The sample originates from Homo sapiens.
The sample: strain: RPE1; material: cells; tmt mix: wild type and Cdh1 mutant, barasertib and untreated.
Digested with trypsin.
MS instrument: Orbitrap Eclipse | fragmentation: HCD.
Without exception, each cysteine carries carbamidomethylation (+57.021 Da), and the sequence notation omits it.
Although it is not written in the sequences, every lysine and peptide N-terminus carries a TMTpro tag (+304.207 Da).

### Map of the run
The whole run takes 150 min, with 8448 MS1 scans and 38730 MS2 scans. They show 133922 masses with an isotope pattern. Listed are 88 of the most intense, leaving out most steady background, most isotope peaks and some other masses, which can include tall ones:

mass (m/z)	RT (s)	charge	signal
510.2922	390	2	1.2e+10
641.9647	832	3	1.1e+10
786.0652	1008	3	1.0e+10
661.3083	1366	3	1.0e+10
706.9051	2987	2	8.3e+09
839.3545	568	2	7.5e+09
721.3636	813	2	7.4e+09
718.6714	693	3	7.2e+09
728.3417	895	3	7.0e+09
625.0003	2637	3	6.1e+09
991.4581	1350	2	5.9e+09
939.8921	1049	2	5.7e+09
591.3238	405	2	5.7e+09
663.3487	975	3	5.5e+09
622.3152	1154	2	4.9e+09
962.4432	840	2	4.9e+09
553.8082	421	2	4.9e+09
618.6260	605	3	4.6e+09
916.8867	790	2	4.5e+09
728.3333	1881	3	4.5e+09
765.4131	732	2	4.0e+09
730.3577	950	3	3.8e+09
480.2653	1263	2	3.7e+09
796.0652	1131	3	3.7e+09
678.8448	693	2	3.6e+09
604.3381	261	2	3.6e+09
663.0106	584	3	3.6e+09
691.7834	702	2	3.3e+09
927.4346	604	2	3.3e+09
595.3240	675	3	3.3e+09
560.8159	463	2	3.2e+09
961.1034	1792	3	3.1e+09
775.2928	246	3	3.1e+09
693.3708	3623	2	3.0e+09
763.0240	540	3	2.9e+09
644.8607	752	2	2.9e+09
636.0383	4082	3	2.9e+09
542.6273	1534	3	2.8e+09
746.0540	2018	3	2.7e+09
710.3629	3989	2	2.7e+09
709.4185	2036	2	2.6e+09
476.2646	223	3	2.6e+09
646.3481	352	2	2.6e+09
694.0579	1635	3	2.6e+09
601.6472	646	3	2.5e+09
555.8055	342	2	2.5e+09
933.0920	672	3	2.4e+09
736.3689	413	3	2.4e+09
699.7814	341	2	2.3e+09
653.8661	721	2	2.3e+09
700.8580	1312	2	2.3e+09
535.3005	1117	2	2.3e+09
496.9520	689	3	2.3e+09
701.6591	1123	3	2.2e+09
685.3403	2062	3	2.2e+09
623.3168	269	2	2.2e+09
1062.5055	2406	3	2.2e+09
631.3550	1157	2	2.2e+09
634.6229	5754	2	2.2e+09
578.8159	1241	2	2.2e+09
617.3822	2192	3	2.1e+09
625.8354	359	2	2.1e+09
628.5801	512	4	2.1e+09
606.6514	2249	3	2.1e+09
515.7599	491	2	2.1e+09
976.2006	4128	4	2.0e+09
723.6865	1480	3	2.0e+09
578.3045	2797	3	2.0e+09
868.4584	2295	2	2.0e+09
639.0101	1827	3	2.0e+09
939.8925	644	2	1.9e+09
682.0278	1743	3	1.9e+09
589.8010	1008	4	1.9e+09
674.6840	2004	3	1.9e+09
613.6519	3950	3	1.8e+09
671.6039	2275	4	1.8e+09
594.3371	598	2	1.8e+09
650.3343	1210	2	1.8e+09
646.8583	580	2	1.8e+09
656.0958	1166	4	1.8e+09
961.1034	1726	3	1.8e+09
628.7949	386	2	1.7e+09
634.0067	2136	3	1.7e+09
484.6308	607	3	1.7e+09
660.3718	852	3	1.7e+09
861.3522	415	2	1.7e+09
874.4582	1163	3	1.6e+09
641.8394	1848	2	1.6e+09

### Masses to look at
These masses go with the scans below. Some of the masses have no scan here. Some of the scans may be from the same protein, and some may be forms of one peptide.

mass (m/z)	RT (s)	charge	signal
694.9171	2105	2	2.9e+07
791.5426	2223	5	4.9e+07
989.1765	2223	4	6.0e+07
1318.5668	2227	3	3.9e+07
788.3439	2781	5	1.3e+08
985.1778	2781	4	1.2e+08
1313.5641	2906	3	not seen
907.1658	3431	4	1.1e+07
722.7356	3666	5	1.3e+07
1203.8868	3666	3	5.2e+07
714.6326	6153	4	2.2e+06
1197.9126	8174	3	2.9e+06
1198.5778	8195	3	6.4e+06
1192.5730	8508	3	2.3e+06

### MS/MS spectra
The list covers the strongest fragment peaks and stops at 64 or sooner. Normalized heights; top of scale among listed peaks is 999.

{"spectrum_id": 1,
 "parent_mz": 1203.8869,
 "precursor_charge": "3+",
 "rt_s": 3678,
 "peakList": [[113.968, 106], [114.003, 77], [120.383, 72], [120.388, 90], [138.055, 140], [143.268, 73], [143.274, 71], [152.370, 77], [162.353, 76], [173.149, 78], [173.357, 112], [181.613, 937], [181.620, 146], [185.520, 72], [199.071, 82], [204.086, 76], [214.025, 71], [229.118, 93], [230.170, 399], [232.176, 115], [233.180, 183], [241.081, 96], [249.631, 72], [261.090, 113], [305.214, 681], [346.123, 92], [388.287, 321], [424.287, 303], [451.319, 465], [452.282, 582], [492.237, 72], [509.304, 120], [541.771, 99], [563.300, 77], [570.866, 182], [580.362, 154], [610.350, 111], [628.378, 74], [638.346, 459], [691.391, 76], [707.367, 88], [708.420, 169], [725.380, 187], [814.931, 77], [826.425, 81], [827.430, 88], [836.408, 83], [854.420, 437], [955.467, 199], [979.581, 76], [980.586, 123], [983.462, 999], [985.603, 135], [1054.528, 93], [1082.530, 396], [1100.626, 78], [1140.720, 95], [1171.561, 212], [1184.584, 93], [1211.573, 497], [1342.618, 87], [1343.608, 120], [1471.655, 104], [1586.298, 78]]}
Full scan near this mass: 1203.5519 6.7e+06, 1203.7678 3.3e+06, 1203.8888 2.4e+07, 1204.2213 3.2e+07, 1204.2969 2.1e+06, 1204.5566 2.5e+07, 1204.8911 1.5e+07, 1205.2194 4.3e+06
Ion assignments:
y1 451.319
y2 580.362
y3 708.420
y4 1140.720
y4++ 570.866
y5++ 628.378
y8++ 814.931
b1 452.282
b2 509.304
b3 638.346
b4 725.380
b5 854.420
b6 983.462
b7 1082.530
b8 1211.573
b9 1342.618
b10 1471.655
y3-NH3 691.391
b4-H2O 707.367
b5-H2O 836.408
a1 424.287
a3 610.350
a5 826.425
a6 955.467
internal EV 229.118
internal EM 261.090
internal ESE 346.123
whole tag 305.214
Candidate: FGESEEVEMEVES[Phospho]DEEDDKQEK, secure, 99%

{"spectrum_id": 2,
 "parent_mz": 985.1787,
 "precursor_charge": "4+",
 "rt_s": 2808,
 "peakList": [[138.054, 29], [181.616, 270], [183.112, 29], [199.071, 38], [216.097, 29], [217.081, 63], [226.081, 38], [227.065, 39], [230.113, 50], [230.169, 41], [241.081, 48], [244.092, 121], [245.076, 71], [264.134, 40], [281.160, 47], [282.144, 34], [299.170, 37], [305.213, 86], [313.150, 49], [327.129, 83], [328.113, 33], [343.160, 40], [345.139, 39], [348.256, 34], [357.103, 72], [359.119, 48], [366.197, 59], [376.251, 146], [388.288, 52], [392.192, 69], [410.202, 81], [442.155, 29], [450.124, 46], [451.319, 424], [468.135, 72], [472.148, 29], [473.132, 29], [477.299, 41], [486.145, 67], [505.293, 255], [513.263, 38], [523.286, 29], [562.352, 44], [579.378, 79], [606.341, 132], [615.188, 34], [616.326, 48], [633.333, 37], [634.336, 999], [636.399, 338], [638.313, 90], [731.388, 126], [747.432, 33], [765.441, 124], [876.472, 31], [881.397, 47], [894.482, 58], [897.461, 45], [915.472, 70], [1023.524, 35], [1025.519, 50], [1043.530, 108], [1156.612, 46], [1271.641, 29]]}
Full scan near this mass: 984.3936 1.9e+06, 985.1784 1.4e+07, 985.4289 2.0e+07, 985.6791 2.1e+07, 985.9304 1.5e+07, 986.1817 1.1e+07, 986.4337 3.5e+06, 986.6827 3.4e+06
Ion assignments:
y1 451.319
y2 579.378
y3 636.399
y4 765.441
y5 894.482
y6 1023.524
b1 376.251
b2 505.293
b3 634.336
b4 731.388
b6 915.472
b7 1043.530
b8 1156.612
b9 1271.641
y2-NH3 562.352
y4-H2O 747.432
y5-H2O 876.472
b3-H2O 616.326
b6-H2O 897.461
b7-H2O 1025.519
a1 348.256
a2 477.299
a3 606.341
internal DT-H2O 199.071
internal SQ 216.097
internal DT 217.081
internal DE-H2O 227.065
internal TQ 230.113
internal DQ 244.092
internal DE 245.076
internal PPS-H2O 264.134
internal PPS 282.144
internal PSQ 313.150
internal QDT-H2O 327.129
internal VQD 343.160
internal QDT 345.139
internal DQD 359.119
internal PPSQ 410.202
internal PPSQL 523.286
internal PPSQLD 638.313
whole tag 305.213
Candidate: AEEPPSQLDQDTQVQDMDEGS[Phospho]DDEEEGQK, uncertain, 60% / AEEPPSQLDQDT[Phospho]QVQDMDEGSDDEEEGQK, outside chance, 35%

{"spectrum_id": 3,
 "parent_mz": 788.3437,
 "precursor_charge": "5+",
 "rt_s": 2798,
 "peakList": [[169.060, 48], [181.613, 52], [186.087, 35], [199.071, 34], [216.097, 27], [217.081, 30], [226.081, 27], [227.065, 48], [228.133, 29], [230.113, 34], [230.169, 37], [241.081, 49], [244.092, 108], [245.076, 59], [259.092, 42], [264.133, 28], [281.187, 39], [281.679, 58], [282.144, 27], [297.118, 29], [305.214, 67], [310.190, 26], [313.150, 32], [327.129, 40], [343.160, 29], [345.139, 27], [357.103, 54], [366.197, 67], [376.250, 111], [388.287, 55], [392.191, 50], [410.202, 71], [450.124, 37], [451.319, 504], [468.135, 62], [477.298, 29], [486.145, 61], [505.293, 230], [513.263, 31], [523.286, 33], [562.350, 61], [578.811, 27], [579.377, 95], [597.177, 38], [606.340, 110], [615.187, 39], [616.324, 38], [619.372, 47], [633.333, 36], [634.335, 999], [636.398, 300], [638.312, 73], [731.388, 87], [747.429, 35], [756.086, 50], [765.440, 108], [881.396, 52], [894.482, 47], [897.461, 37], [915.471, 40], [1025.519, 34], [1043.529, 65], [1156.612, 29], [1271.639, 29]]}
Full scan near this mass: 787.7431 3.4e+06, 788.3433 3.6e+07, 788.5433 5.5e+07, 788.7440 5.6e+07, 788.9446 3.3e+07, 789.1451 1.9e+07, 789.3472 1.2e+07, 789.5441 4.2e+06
Ion assignments:
y1 451.319
y2 579.377
y3 636.398
y4 765.440
y5 894.482
b1 376.250
b2 505.293
b3 634.335
b4 731.388
b6 915.471
b7 1043.529
b8 1156.612
b9 1271.639
y2-NH3 562.350
y2-NH3++ 281.679
y3-NH3 619.372
y3-NH3++ 310.190
y4-H2O 747.429
b3-H2O 616.324
b6-H2O 897.461
b7-H2O 1025.519
a2 477.298
a3 606.340
internal GQ 186.087
internal DT-H2O 199.071
internal SQ 216.097
internal DT 217.081
internal DE-H2O 227.065
internal QV 228.133
internal TQ 230.113
internal EE-H2O 241.081
internal DQ 244.092
internal DE 245.076
internal EE 259.092
internal PPS-H2O 264.133
internal PPS 282.144
internal PSQ 313.150
internal QDT-H2O 327.129
internal VQD 343.160
internal QDT 345.139
internal PPSQ 410.202
internal PPSQL 523.286
internal PPSQLD 638.312
whole tag 305.214
Candidate: AEEPPSQLDQDTQVQDMDEGS[Phospho]DDEEEGQK, uncertain, 55% / AEEPPSQLDQDT[Phospho]QVQDMDEGSDDEEEGQK, outside chance, 35%

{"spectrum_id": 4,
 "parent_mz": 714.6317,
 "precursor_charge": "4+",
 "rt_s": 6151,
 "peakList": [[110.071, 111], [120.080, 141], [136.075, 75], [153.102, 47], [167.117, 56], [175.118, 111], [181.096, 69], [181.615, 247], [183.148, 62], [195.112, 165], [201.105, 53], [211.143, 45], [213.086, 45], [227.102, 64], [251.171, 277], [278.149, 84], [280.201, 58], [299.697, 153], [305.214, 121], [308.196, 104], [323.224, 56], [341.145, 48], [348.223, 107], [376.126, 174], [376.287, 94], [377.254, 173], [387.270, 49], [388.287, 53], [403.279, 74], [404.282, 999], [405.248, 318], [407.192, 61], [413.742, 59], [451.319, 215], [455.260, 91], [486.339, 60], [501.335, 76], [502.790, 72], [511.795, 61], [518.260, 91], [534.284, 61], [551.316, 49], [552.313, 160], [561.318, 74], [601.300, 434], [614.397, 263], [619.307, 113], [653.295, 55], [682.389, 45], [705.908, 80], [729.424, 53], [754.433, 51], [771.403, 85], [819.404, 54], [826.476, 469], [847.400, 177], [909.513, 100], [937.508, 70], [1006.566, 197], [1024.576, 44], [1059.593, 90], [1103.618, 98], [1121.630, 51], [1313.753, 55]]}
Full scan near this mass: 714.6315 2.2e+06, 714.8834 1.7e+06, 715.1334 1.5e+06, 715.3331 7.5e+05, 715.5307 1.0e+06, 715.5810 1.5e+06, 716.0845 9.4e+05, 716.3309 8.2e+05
Ion assignments:
y1 175.118
y3 387.270
y4 486.339
y5 614.397
y6 729.424
y7 826.476
y7++ 413.742
y10++ 601.300
b1 404.282
b2 501.335
y8-H3PO4 909.513
y8-H3PO4++ 455.260
y9-H3PO4 1006.566
y10-H3PO4 1103.618
y10-H3PO4++ 552.313
y12-H3PO4 1313.753
y13-H3PO4++ 705.908
y14-H3PO4++ 754.433
a1 376.287
internal PP-CO 167.117
internal PL-CO 183.148
internal PP 195.112
internal PL 211.143
internal PD 213.086
internal PE 227.102
internal PPL 308.196
internal PDQ 341.145
internal PPT[Phospho] 376.126
internal PPPL 405.248
internal PPPPE 518.260
internal PPPPET 619.307
internal PPETPM 653.295
whole tag 305.214
Candidate: VPPPPETPMPPPLPPT[Phospho]PDQVIVR, secure, 99%

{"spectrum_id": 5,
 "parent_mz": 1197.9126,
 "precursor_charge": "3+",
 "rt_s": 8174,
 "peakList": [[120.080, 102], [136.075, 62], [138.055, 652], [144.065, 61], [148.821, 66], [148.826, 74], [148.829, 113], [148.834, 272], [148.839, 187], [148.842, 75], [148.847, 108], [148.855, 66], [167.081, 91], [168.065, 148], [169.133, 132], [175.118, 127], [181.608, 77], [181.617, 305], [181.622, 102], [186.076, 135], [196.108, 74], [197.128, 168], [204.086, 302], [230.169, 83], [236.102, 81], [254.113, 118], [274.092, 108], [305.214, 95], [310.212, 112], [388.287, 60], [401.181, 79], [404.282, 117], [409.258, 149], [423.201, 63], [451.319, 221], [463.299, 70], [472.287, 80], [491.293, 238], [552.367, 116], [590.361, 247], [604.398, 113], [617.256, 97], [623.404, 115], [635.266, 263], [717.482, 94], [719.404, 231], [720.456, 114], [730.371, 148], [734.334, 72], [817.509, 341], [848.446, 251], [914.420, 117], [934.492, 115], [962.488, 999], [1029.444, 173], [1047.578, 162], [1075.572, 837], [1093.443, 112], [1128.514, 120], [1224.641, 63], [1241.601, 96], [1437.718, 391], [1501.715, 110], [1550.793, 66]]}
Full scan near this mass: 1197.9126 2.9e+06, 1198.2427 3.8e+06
Ion assignments:
y1 175.118
y3 423.201
b1 491.293
b2 590.361
b3 719.404
b4 848.446
b5 962.488
b6 1075.572
y4-CH4SO 472.287
y6-CH4SO 730.371
y9-H3PO4 1093.443
y13-H3PO4 1501.715
a1 463.299
a5 934.492
a6 1047.578
internal LPV 310.212
internal PSSFTD 635.266
Imm-F 120.080
whole tag 305.214
Candidate: WVEENIPSSFTDVALPVLVDS[Phospho]DEEIM[Oxidation]TR, probable, 85%

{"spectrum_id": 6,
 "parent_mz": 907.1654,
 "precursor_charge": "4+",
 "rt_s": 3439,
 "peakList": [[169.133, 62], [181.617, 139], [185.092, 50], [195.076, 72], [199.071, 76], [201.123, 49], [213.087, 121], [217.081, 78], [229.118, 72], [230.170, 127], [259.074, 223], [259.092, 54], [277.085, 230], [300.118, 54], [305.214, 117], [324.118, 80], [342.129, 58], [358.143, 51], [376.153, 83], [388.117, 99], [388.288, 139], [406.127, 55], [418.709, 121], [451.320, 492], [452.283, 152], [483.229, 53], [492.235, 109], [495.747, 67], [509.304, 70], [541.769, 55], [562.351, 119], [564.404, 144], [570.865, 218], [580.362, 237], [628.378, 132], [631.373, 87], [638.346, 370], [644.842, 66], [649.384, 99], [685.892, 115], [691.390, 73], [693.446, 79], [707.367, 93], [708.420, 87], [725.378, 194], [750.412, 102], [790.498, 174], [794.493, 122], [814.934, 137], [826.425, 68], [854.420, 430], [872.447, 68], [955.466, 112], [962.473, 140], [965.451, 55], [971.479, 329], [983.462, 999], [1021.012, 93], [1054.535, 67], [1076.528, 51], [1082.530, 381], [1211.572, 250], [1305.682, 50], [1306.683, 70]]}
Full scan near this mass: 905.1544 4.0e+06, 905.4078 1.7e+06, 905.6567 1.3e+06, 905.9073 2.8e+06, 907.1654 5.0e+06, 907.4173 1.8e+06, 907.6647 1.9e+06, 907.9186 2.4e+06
Relative to scan 1, the neutral mass is about 15.99 Da heavier. The peaks in common include that scan's b7, b8, y1, y2, y3, y4++, y5++ and y8++.
Ion assignments:
y1 451.320
y2 580.362
y3 708.420
y4++ 570.865
y5++ 628.378
y6++ 685.892
y7++ 750.412
y8++ 814.934
y9++ 872.447
b1 452.283
b2 509.304
b3 638.346
b4 725.378
b5 854.420
b6 983.462
b7 1082.530
b8 1211.572
y2-H2O 562.351
y3-NH3 691.390
y11-H3PO4++ 971.479
y12-H3PO4++ 1021.012
b4-H2O 707.367
b6-H2O 965.451
a5 826.425
a6 955.466
a7 1054.535
internal ES-H2O 199.071
internal EV-CO 201.123
internal ES 217.081
internal EV 229.118
internal EM[Oxidation]-H2O 259.074
internal EE 259.092
internal EM[Oxidation] 277.085
internal VEM[Oxidation]-H2O 358.143
internal VEM[Oxidation] 376.153
internal EM[Oxidation]E-H2O 388.117
internal EM[Oxidation]E 406.127
whole tag 305.214
Candidate: FGESEEVEM[Oxidation]EVES[Phospho]DEEDDKQEK, secure, 99%

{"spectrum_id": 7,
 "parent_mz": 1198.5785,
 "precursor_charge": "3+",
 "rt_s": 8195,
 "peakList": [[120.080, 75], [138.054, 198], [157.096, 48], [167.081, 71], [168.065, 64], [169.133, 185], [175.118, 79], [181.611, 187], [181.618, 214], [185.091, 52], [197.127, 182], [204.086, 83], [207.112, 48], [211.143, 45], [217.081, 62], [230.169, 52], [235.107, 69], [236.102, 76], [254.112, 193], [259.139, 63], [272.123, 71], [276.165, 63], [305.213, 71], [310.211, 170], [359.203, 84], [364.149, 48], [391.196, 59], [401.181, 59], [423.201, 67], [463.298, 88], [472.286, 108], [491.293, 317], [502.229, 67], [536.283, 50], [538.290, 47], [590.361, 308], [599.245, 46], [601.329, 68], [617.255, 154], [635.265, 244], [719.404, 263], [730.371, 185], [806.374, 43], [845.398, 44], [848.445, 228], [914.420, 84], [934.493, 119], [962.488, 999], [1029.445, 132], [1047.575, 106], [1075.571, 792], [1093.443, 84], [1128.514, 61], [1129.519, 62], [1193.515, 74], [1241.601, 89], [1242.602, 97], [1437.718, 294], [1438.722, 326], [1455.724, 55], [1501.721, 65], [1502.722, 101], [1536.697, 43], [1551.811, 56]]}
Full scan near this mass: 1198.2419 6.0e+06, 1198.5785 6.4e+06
Ion assignments:
y1 175.118
y2 276.165
y3 423.201
y4 536.283
b1 491.293
b2 590.361
b3 719.404
b4 848.445
b5 962.488
b6 1075.571
y2-NH3 259.139
y3-CH4SO 359.203
y4-CH4SO 472.286
y5-CH4SO 601.329
y6-CH4SO 730.371
y7-CH4SO 845.398
y9-H3PO4 1093.443
y13-H3PO4 1501.721
a1 463.298
a5 934.493
a6 1047.575
internal PS-CO 157.096
internal PS-H2O 167.081
internal PV-CO 169.133
internal PS 185.091
internal PV 197.127
internal SF-CO 207.112
internal IP 211.143
internal TD 217.081
internal SF 235.107
internal PSS-H2O 254.112
internal PSS 272.123
internal LPV 310.211
internal FTD 364.149
internal PSSFTD 635.265
Imm-F 120.080
whole tag 305.213
y13-H3PO4 M+1 1502.722
Candidate: WVEENIPSSFTDVALPVLVDS[Phospho]DEEIM[Oxidation]TR at M+2, favoured, 80%

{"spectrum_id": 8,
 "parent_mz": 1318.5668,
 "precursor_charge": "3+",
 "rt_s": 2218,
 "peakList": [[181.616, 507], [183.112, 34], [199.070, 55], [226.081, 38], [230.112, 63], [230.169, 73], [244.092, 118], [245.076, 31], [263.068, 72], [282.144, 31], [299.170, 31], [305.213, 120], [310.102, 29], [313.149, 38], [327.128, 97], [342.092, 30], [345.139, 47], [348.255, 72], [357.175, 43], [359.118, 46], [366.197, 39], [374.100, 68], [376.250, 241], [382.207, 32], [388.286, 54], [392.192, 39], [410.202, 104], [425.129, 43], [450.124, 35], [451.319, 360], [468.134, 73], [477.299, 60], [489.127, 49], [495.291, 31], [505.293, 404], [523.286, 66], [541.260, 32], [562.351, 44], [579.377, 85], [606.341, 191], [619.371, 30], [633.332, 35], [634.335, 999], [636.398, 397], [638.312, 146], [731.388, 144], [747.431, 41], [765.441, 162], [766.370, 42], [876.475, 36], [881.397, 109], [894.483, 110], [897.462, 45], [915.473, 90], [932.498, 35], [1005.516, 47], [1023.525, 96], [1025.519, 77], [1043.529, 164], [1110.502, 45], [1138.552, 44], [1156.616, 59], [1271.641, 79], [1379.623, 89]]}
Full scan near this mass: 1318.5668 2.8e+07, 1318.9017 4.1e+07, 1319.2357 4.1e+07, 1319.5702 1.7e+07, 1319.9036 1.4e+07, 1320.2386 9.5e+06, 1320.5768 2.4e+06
Ion assignments:
y1 451.319
y2 579.377
y3 636.398
y4 765.441
y5 894.483
y6 1023.525
y7 1138.552
b1 376.250
b2 505.293
b3 634.335
b4 731.388
b6 915.473
b7 1043.529
b8 1156.616
b9 1271.641
y2-NH3 562.351
y3-NH3 619.371
y4-H2O 747.431
y5-H2O 876.475
y6-H2O 1005.516
y10-H3PO4 1379.623
b6-H2O 897.462
b7-H2O 1025.519
a1 348.255
a2 477.299
a3 606.341
internal TQ 230.112
internal DQ 244.092
internal DE 245.076
internal DM[Oxidation] 263.068
internal PPS 282.144
internal PSQ 313.149
internal QDT-H2O 327.128
internal QDT 345.139
internal QLD 357.175
internal DQD 359.118
internal PPSQ 410.202
internal PPSQL 523.286
internal PSQLD 541.260
internal PPSQLD 638.312
whole tag 305.213
Candidate: AEEPPSQLDQDTQVQDM[Oxidation]DEGS[Phospho]DDEEEGQK, probable, 90% / AEEPPSQLDQDT[Phospho]QVQDM[Oxidation]DEGSDDEEEGQK, outside chance, 5%

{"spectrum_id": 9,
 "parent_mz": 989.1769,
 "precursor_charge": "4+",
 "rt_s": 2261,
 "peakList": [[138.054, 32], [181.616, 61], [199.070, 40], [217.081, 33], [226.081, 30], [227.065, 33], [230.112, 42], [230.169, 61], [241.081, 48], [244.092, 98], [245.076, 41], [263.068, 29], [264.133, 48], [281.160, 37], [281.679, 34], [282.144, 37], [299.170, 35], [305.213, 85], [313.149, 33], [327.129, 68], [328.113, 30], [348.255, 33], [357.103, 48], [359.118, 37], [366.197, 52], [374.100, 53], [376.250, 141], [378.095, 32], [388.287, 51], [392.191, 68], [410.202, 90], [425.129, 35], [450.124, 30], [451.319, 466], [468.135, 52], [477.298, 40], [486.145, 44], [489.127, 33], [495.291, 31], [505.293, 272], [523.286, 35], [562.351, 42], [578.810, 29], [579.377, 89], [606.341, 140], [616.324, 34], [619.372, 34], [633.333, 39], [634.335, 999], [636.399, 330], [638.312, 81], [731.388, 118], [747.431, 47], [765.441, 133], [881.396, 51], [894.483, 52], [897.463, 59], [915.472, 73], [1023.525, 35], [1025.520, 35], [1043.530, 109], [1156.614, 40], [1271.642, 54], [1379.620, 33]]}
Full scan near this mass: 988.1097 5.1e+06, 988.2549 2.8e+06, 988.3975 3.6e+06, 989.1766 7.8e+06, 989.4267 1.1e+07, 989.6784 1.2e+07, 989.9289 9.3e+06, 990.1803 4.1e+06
The same neutral mass as scan 8, at another charge. Recurring here: that scan's b8, b9, y1, y2, y3, y4, y5 and y6.
Ion assignments:
y1 451.319
y2 579.377
y3 636.399
y4 765.441
y5 894.483
y6 1023.525
b1 376.250
b2 505.293
b3 634.335
b4 731.388
b6 915.472
b7 1043.530
b8 1156.614
b9 1271.642
y2-NH3 562.351
y2-NH3++ 281.679
y3-NH3 619.372
y4-H2O 747.431
y10-H3PO4 1379.620
b3-H2O 616.324
b6-H2O 897.463
b7-H2O 1025.520
a1 348.255
a2 477.298
a3 606.341
internal DT-H2O 199.070
internal DT 217.081
internal DE-H2O 227.065
internal TQ 230.112
internal DQ 244.092
internal DE 245.076
internal DM[Oxidation] 263.068
internal PPS-H2O 264.133
internal PPS 282.144
internal PSQ 313.149
internal DQD 359.118
internal DM[Oxidation]D 378.095
internal PPSQ 410.202
internal PPSQL 523.286
internal PPSQLD 638.312
whole tag 305.213
Candidate: AEEPPSQLDQDTQVQDM[Oxidation]DEGS[Phospho]DDEEEGQK, favoured, 80% / AEEPPSQLDQDT[Phospho]QVQDM[Oxidation]DEGSDDEEEGQK, outside chance, 15%

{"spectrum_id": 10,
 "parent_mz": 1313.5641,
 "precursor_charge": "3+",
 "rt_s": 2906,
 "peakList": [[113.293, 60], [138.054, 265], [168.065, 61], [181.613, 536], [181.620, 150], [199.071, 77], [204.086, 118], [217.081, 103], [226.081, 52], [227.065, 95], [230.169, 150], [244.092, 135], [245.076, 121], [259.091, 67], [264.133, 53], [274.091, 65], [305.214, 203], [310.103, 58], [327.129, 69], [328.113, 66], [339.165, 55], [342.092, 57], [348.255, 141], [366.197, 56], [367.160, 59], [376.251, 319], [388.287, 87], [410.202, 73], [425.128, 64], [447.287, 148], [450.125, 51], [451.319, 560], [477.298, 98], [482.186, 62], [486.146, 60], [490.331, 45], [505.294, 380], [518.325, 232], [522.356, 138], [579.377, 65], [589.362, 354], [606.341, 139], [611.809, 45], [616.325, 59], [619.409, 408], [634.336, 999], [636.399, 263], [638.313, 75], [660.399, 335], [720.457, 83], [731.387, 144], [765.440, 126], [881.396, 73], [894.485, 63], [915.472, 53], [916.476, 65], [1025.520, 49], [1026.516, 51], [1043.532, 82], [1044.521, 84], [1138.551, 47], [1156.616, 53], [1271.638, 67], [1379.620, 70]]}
Ion assignments:
y1 451.319
y2 579.377
y3 636.399
y4 765.440
y5 894.485
y7 1138.551
b1 376.251
b2 505.294
b3 634.336
b4 731.387
b6 915.472
b7 1043.532
b8 1156.616
b9 1271.638
y10-H3PO4 1379.620
b3-H2O 616.325
b7-H2O 1025.520
a1 348.255
a2 477.298
a3 606.341
internal DT-H2O 199.071
internal DT 217.081
internal DE-H2O 227.065
internal DQ 244.092
internal DE 245.076
internal EE 259.091
internal PPSQ 410.202
internal PPSQLD 638.313
whole tag 305.214
b6 M+1 916.476
b7-H2O M+1 1026.516
Candidate: AEEPPSQLDQDTQVQDMDEGS[Phospho]DDEEEGQK at M+1, uncertain, 40% / AEEPPSQLDQDT[Phospho]QVQ[Deamidated]DMDEGSDDEEEGQK, outside chance, 20% / AEEPPSQLDQDT[Phospho]Q[Deamidated]VQDMDEGSDDEEEGQK, outside chance, 15% / AEEPPSQLDQ[Deamidated]DT[Phospho]QVQDMDEGSDDEEEGQK, outside chance, 15%

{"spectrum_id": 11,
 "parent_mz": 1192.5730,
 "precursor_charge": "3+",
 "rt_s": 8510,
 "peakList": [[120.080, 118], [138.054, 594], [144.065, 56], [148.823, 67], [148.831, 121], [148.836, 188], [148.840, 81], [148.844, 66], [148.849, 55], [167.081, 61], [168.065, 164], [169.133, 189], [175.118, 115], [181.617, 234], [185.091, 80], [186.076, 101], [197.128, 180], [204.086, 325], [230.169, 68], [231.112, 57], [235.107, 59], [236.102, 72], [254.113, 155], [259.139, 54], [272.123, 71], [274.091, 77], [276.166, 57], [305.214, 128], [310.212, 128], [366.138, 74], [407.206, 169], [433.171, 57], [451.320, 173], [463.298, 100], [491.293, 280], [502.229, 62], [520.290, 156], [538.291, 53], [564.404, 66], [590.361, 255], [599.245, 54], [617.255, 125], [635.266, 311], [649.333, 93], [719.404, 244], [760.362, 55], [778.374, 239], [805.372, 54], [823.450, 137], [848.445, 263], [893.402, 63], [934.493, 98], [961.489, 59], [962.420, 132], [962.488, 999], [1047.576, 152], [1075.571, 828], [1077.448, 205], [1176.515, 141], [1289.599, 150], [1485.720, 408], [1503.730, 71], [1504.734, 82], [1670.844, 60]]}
Against scan 5, this peptide measures about 16.02 Da lighter. The peaks in common include that scan's b1, b2, b3, b4, b5, b6 and y1.
Ion assignments:
y1 175.118
y2 276.166
y3 407.206
y4 520.290
y5 649.333
y6 778.374
y7 893.402
b1 491.293
b2 590.361
b3 719.404
b4 848.445
b5 962.488
b6 1075.571
y2-NH3 259.139
y6-H2O 760.362
y8-H3PO4 962.420
y9-H3PO4 1077.448
y10-H3PO4 1176.515
y11-H3PO4 1289.599
y13-H3PO4 1485.720
a1 463.298
a5 934.493
a6 1047.576
internal PS-H2O 167.081
internal PV-CO 169.133
internal PS 185.091
internal PV 197.128
internal SF 235.107
internal PSS-H2O 254.113
internal PSS 272.123
internal LPV 310.212
internal PSSFTD 635.266
Imm-F 120.080
whole tag 305.214
Candidate: WVEENIPSSFTDVALPVLVDS[Phospho]DEEIMTR, secure, 99%

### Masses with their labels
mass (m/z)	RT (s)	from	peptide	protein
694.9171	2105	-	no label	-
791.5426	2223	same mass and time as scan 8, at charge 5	AEEPPSQLDQDTQVQDM[Oxidation]DEGS[Phospho]DDEEEGQK (site uncertain)	SF3A1
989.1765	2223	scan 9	AEEPPSQLDQDTQVQDM[Oxidation]DEGS[Phospho]DDEEEGQK (site uncertain)	SF3A1
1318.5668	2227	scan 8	AEEPPSQLDQDTQVQDM[Oxidation]DEGS[Phospho]DDEEEGQK (site uncertain)	SF3A1
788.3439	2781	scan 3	AEEPPSQLDQDTQVQDMDEGS[Phospho]DDEEEGQK (site uncertain)	SF3A1
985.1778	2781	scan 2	AEEPPSQLDQDTQVQDMDEGS[Phospho]DDEEEGQK (site uncertain)	SF3A1
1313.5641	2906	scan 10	AEEPPSQLDQDTQVQDMDEGS[Phospho]DDEEEGQK at M+1 (modification uncertain)	SF3A1
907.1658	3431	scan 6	FGESEEVEM[Oxidation]EVES[Phospho]DEEDDKQEK	SF3A1
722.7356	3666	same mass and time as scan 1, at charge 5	FGESEEVEMEVES[Phospho]DEEDDKQEK	SF3A1
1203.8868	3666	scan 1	FGESEEVEMEVES[Phospho]DEEDDKQEK	SF3A1
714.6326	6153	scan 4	VPPPPETPMPPPLPPT[Phospho]PDQVIVR	SF3A1
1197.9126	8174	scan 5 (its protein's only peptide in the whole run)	WVEENIPSSFTDVALPVLVDS[Phospho]DEEIM[Oxidation]TR	TMEM87B (rests on one peptide)
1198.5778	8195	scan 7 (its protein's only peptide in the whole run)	WVEENIPSSFTDVALPVLVDS[Phospho]DEEIM[Oxidation]TR at M+2 (uncertain)	TMEM87B, if the peptide is right (rests on one peptide)
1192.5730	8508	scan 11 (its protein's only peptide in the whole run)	WVEENIPSSFTDVALPVLVDS[Phospho]DEEIMTR	TMEM87B (rests on one peptide)

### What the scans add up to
- Scans 1, 2, 3, 4, 6, 8, 9 and 10: 3 peptides of Splicing factor 3A subunit 1 (SF3A1, Q15459). These scans cover residues 317-390 of its 793 residues.